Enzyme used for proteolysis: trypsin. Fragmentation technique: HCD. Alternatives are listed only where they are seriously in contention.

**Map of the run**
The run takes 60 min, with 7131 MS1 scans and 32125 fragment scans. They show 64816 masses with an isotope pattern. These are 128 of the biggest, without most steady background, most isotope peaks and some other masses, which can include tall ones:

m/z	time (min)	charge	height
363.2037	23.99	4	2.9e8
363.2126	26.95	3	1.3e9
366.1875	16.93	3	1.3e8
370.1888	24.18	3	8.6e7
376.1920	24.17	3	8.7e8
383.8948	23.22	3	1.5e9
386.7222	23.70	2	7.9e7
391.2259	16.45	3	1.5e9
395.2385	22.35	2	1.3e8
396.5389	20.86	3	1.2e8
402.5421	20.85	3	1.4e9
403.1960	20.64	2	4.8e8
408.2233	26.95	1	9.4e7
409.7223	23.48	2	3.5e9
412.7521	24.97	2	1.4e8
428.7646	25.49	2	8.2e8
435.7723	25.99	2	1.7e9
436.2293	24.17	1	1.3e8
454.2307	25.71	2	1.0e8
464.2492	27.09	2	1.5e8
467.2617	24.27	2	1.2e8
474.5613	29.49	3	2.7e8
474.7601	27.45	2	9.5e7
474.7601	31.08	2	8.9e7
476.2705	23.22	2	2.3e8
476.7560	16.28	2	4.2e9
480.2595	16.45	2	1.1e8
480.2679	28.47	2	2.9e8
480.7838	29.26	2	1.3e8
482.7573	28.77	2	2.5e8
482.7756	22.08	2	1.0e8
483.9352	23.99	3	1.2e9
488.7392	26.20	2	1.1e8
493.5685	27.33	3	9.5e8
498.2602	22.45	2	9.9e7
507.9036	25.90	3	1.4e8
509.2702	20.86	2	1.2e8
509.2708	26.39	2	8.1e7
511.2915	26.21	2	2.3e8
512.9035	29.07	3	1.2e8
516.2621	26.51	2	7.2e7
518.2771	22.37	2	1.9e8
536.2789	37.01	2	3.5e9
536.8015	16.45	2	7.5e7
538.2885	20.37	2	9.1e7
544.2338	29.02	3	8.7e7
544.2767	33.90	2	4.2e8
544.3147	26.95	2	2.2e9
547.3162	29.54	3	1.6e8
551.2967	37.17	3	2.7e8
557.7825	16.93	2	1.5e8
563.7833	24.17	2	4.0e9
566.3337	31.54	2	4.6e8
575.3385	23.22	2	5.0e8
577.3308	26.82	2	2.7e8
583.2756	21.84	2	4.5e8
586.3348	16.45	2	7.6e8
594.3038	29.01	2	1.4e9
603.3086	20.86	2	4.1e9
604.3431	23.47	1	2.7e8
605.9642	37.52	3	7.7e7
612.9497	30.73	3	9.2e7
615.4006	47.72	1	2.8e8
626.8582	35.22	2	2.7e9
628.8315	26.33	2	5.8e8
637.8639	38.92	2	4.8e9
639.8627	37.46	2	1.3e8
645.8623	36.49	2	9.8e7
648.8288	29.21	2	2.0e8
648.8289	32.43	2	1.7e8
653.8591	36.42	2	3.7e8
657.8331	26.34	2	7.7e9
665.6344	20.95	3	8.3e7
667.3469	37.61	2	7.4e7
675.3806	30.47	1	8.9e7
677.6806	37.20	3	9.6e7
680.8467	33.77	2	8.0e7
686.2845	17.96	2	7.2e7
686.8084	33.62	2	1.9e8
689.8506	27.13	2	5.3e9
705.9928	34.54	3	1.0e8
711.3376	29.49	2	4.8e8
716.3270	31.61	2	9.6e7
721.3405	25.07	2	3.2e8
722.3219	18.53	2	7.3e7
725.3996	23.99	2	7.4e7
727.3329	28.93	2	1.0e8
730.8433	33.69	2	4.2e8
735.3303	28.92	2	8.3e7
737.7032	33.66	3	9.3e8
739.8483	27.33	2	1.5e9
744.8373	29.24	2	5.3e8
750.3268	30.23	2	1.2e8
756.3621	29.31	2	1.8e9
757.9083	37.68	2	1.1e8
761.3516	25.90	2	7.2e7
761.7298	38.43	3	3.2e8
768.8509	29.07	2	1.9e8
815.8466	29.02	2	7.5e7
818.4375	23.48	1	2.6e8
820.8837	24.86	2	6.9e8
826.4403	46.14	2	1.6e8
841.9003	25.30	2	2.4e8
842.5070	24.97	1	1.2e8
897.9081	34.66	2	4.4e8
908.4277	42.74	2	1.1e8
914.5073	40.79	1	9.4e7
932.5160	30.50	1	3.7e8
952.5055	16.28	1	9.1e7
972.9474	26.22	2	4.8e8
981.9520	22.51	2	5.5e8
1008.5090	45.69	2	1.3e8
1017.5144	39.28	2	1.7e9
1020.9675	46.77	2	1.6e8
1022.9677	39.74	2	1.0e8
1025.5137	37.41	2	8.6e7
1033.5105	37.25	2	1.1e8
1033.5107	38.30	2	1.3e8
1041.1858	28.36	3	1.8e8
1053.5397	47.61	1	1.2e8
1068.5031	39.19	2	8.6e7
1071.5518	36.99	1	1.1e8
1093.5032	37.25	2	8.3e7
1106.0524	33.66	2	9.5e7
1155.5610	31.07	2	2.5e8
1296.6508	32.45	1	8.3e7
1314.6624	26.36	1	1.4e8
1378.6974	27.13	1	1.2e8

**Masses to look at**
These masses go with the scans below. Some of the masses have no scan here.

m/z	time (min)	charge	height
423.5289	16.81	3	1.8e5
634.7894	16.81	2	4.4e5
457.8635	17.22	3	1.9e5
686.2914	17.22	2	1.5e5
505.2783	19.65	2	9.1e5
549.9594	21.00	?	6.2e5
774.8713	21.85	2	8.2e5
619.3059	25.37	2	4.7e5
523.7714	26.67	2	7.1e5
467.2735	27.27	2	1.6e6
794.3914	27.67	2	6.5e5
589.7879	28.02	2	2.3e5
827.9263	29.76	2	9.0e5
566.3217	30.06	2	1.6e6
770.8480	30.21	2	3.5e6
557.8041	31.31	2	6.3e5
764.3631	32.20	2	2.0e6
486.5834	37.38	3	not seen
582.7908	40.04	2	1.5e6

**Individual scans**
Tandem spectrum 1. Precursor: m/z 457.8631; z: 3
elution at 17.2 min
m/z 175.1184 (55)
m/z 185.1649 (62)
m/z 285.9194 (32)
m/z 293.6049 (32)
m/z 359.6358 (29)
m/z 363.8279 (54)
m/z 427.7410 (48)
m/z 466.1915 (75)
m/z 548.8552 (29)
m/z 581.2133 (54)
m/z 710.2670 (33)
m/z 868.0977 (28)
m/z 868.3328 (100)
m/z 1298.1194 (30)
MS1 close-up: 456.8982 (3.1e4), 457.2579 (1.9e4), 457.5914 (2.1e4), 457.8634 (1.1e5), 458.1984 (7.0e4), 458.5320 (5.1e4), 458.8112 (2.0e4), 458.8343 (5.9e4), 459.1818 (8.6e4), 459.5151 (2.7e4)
Proposed sequence: NNFKSAEDC(cam)MR
P(correct): 99%
Alternatives: none close
What each peak is: 868.3328: y_7, 466.1915: y_3, 175.1184: y_1, 581.2133: y_4, 710.2670: y_5

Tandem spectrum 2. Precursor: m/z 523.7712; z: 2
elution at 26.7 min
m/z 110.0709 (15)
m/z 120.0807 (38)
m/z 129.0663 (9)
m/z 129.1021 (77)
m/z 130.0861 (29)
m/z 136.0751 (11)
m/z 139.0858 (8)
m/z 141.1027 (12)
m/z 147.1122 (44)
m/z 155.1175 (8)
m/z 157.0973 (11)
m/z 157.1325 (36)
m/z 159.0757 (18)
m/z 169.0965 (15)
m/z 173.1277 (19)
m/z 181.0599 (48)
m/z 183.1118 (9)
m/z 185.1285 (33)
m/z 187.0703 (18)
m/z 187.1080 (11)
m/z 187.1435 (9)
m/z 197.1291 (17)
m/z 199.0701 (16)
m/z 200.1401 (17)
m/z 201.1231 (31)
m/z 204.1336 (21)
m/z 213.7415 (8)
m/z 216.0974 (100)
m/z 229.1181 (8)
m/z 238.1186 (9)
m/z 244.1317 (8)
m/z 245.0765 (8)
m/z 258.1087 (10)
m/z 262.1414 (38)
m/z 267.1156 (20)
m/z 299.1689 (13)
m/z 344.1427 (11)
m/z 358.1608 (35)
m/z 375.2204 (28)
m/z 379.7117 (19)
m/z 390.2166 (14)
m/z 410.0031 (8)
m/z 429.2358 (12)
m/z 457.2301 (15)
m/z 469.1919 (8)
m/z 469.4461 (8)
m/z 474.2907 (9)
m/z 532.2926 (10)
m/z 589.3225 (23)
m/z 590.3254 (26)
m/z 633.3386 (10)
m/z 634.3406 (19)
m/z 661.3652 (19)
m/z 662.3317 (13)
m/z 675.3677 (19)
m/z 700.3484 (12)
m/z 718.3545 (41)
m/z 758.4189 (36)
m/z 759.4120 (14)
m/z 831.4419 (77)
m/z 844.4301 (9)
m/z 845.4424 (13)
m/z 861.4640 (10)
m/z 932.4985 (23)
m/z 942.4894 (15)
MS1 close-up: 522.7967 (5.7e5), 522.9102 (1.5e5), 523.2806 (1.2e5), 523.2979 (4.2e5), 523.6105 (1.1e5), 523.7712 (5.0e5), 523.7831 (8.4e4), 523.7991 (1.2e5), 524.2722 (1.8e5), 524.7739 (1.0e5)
Proposed sequence: SQIEDVLDK
P(correct): 99%
Alternatives: none close
What each peak is: 216.0974: b_2, 831.4419: y_7, 129.1021: y_1-H2O, 147.1122: y_1, 718.3545: y_6, 262.1414: y_2, 358.1608: int IED, 130.0861: y_1-NH3, 375.2204: y_3, 589.3225: y_5, 199.0701: b_2-NH3, 942.4894: y_8-NH3, 457.2301: int IEDV, 700.3484: y_6-H2O, 344.1427: int EDV, 474.2907: y_4, 244.1317: y_2-H2O

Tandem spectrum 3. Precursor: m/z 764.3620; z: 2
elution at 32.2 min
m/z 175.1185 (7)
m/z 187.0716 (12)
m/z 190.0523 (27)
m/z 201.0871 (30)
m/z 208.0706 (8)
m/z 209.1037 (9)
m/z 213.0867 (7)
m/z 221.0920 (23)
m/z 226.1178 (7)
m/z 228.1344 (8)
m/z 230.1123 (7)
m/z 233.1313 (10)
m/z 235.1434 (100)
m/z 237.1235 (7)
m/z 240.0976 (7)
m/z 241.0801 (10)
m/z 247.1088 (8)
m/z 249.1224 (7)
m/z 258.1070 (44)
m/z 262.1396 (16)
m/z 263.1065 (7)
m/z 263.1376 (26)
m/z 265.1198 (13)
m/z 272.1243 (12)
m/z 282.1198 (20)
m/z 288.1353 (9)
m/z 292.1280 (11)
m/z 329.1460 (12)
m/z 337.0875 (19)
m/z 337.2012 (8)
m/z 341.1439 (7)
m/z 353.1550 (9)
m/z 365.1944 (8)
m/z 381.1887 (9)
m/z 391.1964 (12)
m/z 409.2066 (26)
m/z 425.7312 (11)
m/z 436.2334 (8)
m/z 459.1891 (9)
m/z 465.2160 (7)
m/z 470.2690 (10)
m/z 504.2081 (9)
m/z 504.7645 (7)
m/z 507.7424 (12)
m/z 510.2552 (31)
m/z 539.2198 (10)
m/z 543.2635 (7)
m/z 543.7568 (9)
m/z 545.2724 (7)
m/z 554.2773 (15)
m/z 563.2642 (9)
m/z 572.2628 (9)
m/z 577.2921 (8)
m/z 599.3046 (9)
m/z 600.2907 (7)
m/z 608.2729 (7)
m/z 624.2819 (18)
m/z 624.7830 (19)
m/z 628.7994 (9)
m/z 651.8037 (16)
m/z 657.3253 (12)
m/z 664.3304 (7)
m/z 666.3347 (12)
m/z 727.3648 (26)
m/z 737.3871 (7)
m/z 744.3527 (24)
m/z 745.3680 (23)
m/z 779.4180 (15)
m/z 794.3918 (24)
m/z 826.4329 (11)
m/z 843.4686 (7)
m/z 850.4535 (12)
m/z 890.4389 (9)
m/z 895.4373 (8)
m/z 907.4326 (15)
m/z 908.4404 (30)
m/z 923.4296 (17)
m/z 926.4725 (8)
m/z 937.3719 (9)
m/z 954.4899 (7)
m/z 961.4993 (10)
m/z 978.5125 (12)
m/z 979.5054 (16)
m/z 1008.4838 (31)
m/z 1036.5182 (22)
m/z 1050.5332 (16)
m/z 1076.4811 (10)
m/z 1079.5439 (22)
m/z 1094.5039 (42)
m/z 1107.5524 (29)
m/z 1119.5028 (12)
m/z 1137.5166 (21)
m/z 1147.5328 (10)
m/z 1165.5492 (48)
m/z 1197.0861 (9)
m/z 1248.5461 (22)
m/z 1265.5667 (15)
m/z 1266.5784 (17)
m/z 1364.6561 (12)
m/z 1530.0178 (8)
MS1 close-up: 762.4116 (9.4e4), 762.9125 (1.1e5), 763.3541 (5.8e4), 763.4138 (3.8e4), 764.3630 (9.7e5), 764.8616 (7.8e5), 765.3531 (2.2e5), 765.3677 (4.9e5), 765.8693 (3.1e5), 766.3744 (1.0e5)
Proposed sequence: YVQETYSFTFDK
P(correct): 90%
Alternatives: none close
What each peak is: 235.1434: a_2, 510.2552: y_4, 1008.4838: y_8, 263.1376: b_2, 409.2066: y_3, 744.3527: y_6, 1248.5461: b_10-H2O, 1137.5166: y_9, 624.7830: y_10-NH3++, 624.2819: y_10-H2O++, 1266.5784: b_10, 262.1396: y_2, 907.4326: y_7, 1265.5667: y_10, 1364.6561: y_11, 1119.5028: b_9, 391.1964: b_3, 657.3253: y_5

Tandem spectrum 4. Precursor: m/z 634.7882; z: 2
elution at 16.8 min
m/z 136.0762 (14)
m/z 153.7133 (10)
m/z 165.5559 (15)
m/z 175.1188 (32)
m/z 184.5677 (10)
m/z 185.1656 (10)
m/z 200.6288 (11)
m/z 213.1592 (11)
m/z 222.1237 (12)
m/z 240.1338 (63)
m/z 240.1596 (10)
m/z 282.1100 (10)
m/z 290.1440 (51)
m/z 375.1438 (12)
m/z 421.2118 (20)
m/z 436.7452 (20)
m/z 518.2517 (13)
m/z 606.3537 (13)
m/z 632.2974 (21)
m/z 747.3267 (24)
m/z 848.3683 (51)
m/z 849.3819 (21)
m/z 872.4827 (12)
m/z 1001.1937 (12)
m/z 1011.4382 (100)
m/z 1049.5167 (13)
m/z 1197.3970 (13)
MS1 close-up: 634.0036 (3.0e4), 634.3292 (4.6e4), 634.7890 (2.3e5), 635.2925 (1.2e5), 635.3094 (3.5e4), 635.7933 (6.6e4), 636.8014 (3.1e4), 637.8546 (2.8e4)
Proposed sequence: EKYTDNLDDR
P(correct): 99%
Alternatives: none close
What each peak is: 1011.4382: y_8, 240.1338: b_2-H2O, 848.3683: y_7, 290.1440: y_2, 175.1188: y_1, 747.3267: y_6, 632.2974: y_5, 421.2118: b_3, 136.0762: imm Y, 518.2517: y_4

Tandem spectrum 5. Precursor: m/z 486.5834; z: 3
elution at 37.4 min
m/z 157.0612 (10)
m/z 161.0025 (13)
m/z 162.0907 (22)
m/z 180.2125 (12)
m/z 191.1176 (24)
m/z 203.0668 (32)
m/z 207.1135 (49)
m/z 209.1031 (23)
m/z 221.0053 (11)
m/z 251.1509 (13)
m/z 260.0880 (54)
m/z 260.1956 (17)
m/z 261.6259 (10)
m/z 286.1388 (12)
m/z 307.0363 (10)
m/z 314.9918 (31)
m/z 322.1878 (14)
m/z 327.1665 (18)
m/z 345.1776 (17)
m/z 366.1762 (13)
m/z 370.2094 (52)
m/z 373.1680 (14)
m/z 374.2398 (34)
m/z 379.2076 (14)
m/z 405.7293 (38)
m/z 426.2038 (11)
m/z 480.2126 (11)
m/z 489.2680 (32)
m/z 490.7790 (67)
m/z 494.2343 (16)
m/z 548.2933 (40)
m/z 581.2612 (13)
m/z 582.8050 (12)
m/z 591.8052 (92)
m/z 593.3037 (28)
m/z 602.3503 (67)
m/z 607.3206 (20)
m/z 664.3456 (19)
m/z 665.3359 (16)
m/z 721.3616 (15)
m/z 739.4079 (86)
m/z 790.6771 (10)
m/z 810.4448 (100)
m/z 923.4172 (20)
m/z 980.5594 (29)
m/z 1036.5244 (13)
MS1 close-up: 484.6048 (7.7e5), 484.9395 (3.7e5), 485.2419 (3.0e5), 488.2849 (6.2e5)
Proposed sequence: none found

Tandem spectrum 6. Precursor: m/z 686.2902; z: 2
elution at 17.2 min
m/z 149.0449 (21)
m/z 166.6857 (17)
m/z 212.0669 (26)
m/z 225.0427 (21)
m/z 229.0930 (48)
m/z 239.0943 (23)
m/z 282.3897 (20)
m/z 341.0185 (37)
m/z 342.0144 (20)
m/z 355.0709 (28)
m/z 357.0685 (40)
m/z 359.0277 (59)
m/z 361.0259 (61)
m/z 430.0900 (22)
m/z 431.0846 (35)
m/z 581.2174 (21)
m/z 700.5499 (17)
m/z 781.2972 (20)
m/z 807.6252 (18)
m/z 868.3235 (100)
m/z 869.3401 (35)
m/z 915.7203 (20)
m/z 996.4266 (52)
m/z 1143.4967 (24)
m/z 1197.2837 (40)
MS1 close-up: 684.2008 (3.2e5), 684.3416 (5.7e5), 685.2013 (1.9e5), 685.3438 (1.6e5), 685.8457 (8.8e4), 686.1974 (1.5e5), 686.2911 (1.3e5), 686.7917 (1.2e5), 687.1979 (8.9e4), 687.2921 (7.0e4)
Proposed sequence: NNFKSAEDC(cam)MR
P(correct): 99%
Alternatives: none close
What each peak is: 868.3235: y_7, 996.4266: y_8, 229.0930: b_2, 212.0669: b_2-NH3, 1143.4967: y_9, 581.2174: y_4, 781.2972: y_6

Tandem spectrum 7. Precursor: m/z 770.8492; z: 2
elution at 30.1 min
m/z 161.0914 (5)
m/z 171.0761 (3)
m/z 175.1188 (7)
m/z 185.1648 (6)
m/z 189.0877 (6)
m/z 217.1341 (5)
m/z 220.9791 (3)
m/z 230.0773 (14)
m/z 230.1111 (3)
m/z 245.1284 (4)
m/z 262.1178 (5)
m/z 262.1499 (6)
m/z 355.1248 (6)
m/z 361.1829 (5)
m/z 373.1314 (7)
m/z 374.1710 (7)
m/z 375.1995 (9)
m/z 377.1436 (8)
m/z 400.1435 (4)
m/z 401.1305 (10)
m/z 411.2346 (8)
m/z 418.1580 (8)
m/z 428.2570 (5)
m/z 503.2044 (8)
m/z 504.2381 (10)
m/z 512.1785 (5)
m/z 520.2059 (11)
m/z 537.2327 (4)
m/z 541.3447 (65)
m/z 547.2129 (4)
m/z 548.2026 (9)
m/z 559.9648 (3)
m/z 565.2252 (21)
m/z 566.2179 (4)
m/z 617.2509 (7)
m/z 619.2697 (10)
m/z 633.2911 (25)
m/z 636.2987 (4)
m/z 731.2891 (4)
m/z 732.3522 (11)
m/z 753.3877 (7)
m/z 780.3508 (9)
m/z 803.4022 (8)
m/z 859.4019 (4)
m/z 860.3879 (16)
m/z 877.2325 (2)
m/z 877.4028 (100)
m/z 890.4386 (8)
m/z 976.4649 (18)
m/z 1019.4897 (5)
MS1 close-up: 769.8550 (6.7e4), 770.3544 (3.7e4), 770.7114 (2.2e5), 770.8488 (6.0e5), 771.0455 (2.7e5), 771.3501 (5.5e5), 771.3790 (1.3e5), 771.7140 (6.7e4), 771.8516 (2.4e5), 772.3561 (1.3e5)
Proposed sequence: STDNFVPFEENNK
P(correct): 99%
Alternatives: none close
What each peak is: 877.4028: y_7, 633.2911: y_5, 565.2252: b_5, 976.4649: y_8, 860.3879: y_7-NH3, 230.0773: int DN, 520.2059: int FEEN, 504.2381: y_4, 401.1305: b_4-NH3, 375.1995: y_3, 780.3508: y_6, 548.2026: b_5-NH3, 377.1436: int DNF, 418.1580: b_4, 374.1710: int PFE, 189.0877: b_2, 217.1341: int PF-CO, 262.1178: int NF, 161.0914: a_2, 245.1284: int PF, 537.2327: a_5, 859.4019: y_7-H2O, 547.2129: b_5-H2O, 400.1435: b_4-H2O, 171.0761: b_2-H2O

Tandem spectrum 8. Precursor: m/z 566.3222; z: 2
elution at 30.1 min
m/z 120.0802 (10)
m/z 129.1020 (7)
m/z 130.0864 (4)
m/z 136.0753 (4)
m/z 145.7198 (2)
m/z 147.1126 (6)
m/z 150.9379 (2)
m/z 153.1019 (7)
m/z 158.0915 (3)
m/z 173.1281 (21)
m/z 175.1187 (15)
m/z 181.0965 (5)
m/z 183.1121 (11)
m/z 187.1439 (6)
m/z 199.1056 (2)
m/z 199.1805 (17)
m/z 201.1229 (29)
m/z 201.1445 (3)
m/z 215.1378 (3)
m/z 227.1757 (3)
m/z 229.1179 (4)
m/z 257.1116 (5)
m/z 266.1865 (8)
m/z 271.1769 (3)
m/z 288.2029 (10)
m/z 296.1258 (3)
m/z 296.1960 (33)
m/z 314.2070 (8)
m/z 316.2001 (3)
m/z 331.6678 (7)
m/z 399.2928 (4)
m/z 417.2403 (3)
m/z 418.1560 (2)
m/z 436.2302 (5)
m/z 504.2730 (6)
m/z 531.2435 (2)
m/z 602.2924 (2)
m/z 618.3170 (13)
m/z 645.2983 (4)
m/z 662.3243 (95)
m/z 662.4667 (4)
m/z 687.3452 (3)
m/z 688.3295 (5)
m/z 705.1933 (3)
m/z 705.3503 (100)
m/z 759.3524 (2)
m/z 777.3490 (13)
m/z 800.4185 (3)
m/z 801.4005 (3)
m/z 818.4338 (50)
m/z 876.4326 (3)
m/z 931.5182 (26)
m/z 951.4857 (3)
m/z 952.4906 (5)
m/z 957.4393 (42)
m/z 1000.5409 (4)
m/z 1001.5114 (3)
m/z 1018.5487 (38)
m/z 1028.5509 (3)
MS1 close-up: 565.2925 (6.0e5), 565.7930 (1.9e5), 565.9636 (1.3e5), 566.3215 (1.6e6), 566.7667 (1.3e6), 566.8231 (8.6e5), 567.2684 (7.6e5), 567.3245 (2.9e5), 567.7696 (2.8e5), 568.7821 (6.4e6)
Proposed sequence: ISLISNSEIR
P(correct): 99%
Alternatives: none close
What each peak is: 705.3503: y_6, 818.4338: y_7, 1018.5487: y_9, 296.1960: b_3-H2O, 201.1229: b_2, 931.5182: y_8, 173.1281: a_2, 199.1805: int LI-CO, 175.1187: y_1, 618.3170: y_5, 183.1121: b_2-H2O, 288.2029: y_2, 314.2070: b_3, 504.2730: y_4, 688.3295: y_6-NH3, 1000.5409: y_9-H2O, 1001.5114: y_9-NH3, 227.1757: int LI, 271.1769: y_2-NH3, 800.4185: y_7-H2O, 801.4005: y_7-NH3, 417.2403: y_3, 158.0915: y_1-NH3, 687.3452: y_6-H2O, 418.1560: int SNSE

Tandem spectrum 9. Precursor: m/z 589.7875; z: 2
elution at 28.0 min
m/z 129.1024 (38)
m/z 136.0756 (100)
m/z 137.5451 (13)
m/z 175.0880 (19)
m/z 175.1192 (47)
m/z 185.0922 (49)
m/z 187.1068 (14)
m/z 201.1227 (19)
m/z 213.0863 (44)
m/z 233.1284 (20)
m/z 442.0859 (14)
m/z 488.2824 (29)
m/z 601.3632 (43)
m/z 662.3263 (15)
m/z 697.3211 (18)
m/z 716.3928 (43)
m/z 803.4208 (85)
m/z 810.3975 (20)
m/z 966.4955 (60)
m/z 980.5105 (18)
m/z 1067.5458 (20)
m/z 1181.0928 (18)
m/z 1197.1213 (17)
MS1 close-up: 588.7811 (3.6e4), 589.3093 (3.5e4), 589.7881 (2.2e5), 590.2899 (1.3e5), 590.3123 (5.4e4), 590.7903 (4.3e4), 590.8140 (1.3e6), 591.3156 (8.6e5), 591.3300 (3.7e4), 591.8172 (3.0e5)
Proposed sequence: DPYSDIALER
P(correct): 99%
Alternatives: none close
What each peak is: 136.0756: imm Y, 803.4208: y_7, 966.4955: y_8, 185.0922: a_2, 175.1192: y_1, 213.0863: b_2, 601.3632: y_5, 716.3928: y_6, 488.2824: y_4

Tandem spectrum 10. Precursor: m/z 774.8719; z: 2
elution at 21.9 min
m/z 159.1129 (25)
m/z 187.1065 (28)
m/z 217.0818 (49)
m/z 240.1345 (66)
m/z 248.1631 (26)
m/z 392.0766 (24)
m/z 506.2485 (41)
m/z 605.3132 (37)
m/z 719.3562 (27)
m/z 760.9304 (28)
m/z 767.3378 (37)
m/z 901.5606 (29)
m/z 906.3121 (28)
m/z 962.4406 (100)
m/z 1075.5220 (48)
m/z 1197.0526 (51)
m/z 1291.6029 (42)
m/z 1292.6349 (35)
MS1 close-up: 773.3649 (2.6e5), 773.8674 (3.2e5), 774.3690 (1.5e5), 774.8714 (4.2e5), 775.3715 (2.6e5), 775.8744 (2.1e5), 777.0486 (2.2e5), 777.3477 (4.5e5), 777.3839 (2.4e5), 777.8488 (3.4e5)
Proposed sequence: ASVSEINENVEETK
P(correct): 99%
Alternatives: none close
What each peak is: 962.4406: y_8, 240.1345: b_3-H2O, 217.0818: int SE, 1075.5220: y_9, 1291.6029: y_11, 506.2485: y_4, 605.3132: y_5, 187.1065: int SV, 719.3562: y_6, 248.1631: y_2, 159.1129: int SV-CO

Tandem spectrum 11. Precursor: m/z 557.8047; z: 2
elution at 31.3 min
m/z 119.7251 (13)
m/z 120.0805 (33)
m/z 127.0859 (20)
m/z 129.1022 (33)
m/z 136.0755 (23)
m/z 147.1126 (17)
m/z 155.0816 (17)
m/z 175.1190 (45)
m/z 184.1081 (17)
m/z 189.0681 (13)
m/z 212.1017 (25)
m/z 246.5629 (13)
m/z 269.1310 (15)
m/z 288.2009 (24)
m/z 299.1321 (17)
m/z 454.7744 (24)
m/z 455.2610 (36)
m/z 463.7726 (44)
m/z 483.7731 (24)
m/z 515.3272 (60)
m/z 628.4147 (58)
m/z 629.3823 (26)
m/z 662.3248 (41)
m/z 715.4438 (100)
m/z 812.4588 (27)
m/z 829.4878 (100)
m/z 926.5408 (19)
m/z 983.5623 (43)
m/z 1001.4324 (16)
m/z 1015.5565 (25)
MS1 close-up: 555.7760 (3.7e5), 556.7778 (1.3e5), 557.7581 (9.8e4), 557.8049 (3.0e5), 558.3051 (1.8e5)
Proposed sequence: MGPNSINLIR
P(correct): 99%
Alternatives: none close
What each peak is: 715.4438: y_6, 829.4878: y_7, 515.3272: y_4, 628.4147: y_5, 175.1190: y_1, 463.7726: y_8++, 983.5623: y_9, 455.2610: y_8-NH3++, 812.4588: y_7-NH3, 212.1017: int PN, 483.7731: y_9-NH3++, 288.2009: y_2, 454.7744: y_8-H2O++, 127.0859: int GP-CO, 926.5408: y_8, 299.1321: int PNS, 184.1081: int PN-CO, 155.0816: int GP, 189.0681: b_2

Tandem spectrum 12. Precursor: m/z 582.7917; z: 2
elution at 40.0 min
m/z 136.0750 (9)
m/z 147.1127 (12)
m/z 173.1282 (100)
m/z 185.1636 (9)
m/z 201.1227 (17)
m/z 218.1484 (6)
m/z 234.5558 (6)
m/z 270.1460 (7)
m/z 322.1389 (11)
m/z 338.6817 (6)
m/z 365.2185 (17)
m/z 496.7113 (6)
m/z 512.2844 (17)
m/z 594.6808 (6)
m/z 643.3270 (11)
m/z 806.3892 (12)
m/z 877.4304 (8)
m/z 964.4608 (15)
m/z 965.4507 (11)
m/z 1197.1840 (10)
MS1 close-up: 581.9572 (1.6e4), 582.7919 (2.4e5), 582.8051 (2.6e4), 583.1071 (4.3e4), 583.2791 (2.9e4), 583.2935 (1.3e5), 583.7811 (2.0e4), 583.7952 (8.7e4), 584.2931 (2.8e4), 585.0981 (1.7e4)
Proposed sequence: SLSAYMFFAK
P(correct): 99%
Alternatives: none close
What each peak is: 173.1282: a_2, 201.1227: b_2, 365.2185: y_3, 512.2844: y_4, 964.4608: y_8, 147.1127: y_1, 806.3892: y_6, 322.1389: int SAY, 643.3270: y_5, 136.0750: imm Y, 877.4304: y_7, 270.1460: b_3-H2O, 218.1484: y_2

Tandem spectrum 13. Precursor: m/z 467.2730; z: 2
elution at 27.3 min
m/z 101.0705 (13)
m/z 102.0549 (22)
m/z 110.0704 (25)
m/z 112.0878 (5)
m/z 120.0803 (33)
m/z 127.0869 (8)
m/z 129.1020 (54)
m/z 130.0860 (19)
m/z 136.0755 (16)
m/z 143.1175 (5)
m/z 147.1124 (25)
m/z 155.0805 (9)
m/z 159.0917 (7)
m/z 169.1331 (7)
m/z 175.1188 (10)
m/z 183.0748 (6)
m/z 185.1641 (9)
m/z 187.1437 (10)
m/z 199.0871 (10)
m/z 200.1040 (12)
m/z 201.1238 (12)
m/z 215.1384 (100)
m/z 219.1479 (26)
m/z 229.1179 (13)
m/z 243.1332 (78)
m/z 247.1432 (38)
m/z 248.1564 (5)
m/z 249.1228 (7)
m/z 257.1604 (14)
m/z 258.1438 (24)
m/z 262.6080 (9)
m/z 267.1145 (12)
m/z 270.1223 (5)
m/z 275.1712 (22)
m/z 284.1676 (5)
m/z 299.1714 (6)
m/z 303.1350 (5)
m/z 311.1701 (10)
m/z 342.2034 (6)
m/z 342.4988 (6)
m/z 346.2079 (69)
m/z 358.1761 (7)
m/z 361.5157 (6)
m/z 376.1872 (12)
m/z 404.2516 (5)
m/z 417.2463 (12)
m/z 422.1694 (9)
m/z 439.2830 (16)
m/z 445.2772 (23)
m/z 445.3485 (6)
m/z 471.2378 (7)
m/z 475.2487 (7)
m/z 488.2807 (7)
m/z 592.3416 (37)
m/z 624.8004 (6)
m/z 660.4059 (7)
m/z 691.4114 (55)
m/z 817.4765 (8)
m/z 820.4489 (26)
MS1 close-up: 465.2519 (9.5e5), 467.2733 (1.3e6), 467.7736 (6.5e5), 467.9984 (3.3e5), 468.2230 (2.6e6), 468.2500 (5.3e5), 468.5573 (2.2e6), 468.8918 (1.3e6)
Proposed sequence: IEVFVAQK
P(correct): 99%
Alternatives: none close
What each peak is: 215.1384: a_2, 243.1332: b_2, 346.2079: y_3, 691.4114: y_6, 129.1020: y_1-H2O, 247.1432: int VF, 592.3416: y_5, 120.0803: imm F, 820.4489: y_7, 219.1479: int VF-CO, 147.1124: y_1, 258.1438: y_2-NH3, 445.2772: y_4, 102.0549: imm E, 275.1712: y_2, 130.0860: y_1-NH3, 257.1604: y_2-H2O, 101.0705: imm Q, 229.1179: int EV, 376.1872: int EVF, 200.1040: int AQ, 201.1238: int EV-CO, 417.2463: int VFVA, 358.1761: int EVF-H2O, 342.2034: b_3, 299.1714: int VAQ

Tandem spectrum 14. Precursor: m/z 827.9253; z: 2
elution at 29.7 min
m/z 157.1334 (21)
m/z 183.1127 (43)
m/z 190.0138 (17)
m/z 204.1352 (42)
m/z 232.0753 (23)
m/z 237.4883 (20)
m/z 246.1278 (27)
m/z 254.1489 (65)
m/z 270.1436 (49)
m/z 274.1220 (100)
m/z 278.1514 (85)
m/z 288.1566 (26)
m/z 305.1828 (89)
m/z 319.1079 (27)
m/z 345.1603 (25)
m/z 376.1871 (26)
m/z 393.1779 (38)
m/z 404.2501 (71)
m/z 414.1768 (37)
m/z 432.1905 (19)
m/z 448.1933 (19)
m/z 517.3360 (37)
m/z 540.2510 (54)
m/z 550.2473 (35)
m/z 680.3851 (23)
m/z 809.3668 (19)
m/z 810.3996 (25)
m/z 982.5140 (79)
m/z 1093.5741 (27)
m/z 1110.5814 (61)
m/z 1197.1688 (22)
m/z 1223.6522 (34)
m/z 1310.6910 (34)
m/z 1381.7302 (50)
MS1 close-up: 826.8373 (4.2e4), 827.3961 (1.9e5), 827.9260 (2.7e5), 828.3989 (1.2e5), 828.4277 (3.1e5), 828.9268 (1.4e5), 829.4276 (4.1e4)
Proposed sequence: LC(cam)ASLQSNTYIVTGK
P(correct): 99%
Alternatives: none close
What each peak is: 274.1220: b_2, 305.1828: y_3, 982.5140: y_9, 404.2501: y_4, 1110.5814: y_10, 1381.7302: y_13, 204.1352: y_2, 414.1768: b_4-H2O, 517.3360: y_5, 1223.6522: y_11, 1310.6910: y_12, 319.1079: int C(cam)AS, 1093.5741: y_10-NH3, 246.1278: a_2, 288.1566: y_3-NH3, 345.1603: b_3, 680.3851: y_6, 232.0753: int C(cam)A, 432.1905: b_4

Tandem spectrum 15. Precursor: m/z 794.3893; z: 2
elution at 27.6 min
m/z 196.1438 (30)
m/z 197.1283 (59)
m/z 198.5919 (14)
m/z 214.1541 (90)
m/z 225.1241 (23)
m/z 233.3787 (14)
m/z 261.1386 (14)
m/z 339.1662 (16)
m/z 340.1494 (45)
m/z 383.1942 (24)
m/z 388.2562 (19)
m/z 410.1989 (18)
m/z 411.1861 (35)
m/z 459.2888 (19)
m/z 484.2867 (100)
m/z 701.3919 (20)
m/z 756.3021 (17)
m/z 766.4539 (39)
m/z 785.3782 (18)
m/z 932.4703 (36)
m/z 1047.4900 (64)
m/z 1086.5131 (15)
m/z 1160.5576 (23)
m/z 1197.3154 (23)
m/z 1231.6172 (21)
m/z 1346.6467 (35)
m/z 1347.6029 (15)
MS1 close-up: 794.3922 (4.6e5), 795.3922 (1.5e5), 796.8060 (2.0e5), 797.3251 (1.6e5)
Proposed sequence: QIDAIDC(cam)ANQALQK
P(correct): 99%
Alternatives: none close
What each peak is: 214.1541: a_2, 1047.4900: y_9, 340.1494: b_3-NH3, 932.4703: y_8, 1346.6467: y_12, 411.1861: b_4-NH3, 225.1241: b_2-NH3, 1160.5576: y_10, 1231.6172: y_11, 701.3919: y_6, 459.2888: y_4, 388.2562: y_3, 785.3782: precursor-H2O++, 410.1989: b_4-H2O, 339.1662: b_3-H2O

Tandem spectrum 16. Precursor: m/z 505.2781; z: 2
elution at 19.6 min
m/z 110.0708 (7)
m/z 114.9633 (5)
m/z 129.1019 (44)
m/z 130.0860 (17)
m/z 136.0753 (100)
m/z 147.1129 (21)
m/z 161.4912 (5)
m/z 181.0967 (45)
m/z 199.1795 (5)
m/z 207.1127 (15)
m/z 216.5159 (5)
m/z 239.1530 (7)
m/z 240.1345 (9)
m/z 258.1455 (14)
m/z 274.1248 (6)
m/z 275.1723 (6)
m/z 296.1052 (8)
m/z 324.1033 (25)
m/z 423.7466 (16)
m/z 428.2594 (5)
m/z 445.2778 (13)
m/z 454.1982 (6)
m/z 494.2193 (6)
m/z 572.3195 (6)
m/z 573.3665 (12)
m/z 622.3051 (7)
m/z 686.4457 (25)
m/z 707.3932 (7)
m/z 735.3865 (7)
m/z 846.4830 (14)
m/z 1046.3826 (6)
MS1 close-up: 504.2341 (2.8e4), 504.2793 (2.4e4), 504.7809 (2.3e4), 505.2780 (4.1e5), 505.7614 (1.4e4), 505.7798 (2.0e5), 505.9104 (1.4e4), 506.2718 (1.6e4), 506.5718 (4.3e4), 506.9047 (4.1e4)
Proposed sequence: YC(cam)LKGIQK
P(correct): 99%
Alternatives: none close
What each peak is: 136.0753: imm Y, 129.1019: y_1-H2O, 324.1033: b_2, 686.4457: y_6, 147.1129: y_1, 130.0860: y_1-NH3, 423.7466: y_7++, 846.4830: y_7, 258.1455: y_2-NH3, 445.2778: y_4, 573.3665: y_5, 296.1052: a_2, 622.3051: b_5, 735.3865: b_6, 707.3932: a_6, 275.1723: y_2

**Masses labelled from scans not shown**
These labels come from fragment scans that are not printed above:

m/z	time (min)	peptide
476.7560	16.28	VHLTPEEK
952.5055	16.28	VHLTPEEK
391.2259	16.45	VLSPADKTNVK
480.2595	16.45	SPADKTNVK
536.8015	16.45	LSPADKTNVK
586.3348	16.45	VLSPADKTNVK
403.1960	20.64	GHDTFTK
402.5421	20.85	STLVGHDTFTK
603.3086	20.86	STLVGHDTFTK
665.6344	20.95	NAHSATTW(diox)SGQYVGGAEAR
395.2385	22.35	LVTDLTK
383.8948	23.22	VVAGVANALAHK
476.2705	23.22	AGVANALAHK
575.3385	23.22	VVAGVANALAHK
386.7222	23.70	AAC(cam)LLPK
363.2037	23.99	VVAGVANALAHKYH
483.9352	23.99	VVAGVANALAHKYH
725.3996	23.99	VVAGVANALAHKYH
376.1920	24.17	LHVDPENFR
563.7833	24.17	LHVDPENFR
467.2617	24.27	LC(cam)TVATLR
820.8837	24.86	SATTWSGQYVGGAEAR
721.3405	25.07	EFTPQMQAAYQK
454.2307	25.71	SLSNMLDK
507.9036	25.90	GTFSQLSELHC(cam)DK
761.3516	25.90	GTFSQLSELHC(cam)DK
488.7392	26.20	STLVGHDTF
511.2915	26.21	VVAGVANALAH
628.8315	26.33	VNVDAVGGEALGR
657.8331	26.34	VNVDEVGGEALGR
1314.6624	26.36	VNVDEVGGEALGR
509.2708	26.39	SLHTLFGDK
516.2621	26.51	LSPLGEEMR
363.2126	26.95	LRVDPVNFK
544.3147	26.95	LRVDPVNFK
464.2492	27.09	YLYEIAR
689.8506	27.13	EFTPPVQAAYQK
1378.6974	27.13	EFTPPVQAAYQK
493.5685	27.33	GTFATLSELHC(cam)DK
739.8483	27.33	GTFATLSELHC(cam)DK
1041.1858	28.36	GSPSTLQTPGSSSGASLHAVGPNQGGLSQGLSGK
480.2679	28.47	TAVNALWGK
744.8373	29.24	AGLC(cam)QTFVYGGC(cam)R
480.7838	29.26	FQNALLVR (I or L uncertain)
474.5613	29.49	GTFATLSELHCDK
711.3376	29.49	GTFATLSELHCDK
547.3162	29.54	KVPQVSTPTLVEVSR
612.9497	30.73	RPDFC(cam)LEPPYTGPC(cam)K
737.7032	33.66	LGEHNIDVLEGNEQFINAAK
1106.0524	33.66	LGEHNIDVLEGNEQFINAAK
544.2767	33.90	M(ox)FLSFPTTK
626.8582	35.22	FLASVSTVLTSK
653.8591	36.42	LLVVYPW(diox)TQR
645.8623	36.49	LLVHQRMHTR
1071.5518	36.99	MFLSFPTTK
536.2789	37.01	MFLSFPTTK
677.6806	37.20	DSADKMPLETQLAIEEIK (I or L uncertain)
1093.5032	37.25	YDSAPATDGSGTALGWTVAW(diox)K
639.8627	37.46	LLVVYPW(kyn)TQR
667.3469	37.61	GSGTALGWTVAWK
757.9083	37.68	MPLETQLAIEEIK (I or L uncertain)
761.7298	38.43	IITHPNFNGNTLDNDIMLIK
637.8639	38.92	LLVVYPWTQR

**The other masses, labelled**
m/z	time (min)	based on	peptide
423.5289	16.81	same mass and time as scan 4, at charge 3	EKYTDNLDDR
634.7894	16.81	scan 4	EKYTDNLDDR
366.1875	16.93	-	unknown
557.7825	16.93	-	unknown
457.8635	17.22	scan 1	NNFKSAEDC(cam)MR
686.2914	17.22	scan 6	NNFKSAEDC(cam)MR
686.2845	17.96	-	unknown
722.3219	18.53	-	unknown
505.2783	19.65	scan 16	YC(cam)LKGIQK
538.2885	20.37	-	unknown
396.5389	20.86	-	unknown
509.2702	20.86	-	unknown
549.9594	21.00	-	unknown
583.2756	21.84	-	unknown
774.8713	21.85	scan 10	ASVSEINENVEETK
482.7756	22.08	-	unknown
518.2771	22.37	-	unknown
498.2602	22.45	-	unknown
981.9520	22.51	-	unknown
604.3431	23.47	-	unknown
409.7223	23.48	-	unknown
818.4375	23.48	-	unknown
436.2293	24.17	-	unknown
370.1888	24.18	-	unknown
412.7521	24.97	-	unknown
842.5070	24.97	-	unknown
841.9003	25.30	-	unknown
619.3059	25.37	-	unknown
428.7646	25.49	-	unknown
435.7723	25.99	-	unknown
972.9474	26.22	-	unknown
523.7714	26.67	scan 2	SQIEDVLDK
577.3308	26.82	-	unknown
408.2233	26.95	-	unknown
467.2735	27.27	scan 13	IEVFVAQK
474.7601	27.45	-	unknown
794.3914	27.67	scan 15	QIDAIDC(cam)ANQALQK
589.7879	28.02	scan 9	DPYSDIALER
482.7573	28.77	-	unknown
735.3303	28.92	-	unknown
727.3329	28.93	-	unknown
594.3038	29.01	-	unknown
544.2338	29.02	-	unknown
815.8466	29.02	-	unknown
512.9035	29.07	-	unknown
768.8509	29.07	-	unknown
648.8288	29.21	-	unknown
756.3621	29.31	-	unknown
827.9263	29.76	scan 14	LC(cam)ASLQSNTYIVTGK
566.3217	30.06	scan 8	ISLISNSEIR
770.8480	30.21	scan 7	STDNFVPFEENNK
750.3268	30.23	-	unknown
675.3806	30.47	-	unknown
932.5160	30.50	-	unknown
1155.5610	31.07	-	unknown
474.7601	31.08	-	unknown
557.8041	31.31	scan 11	MGPNSINLIR
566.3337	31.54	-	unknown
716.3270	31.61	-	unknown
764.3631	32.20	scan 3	YVQETYSFTFDK
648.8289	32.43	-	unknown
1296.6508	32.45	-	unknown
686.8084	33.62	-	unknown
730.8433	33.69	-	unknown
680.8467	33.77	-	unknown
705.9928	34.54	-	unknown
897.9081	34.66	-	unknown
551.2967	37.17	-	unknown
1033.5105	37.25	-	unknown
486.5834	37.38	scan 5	unknown
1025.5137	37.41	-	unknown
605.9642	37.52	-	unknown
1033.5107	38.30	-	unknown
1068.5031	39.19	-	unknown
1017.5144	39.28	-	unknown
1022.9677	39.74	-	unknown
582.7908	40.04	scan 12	SLSAYMFFAK
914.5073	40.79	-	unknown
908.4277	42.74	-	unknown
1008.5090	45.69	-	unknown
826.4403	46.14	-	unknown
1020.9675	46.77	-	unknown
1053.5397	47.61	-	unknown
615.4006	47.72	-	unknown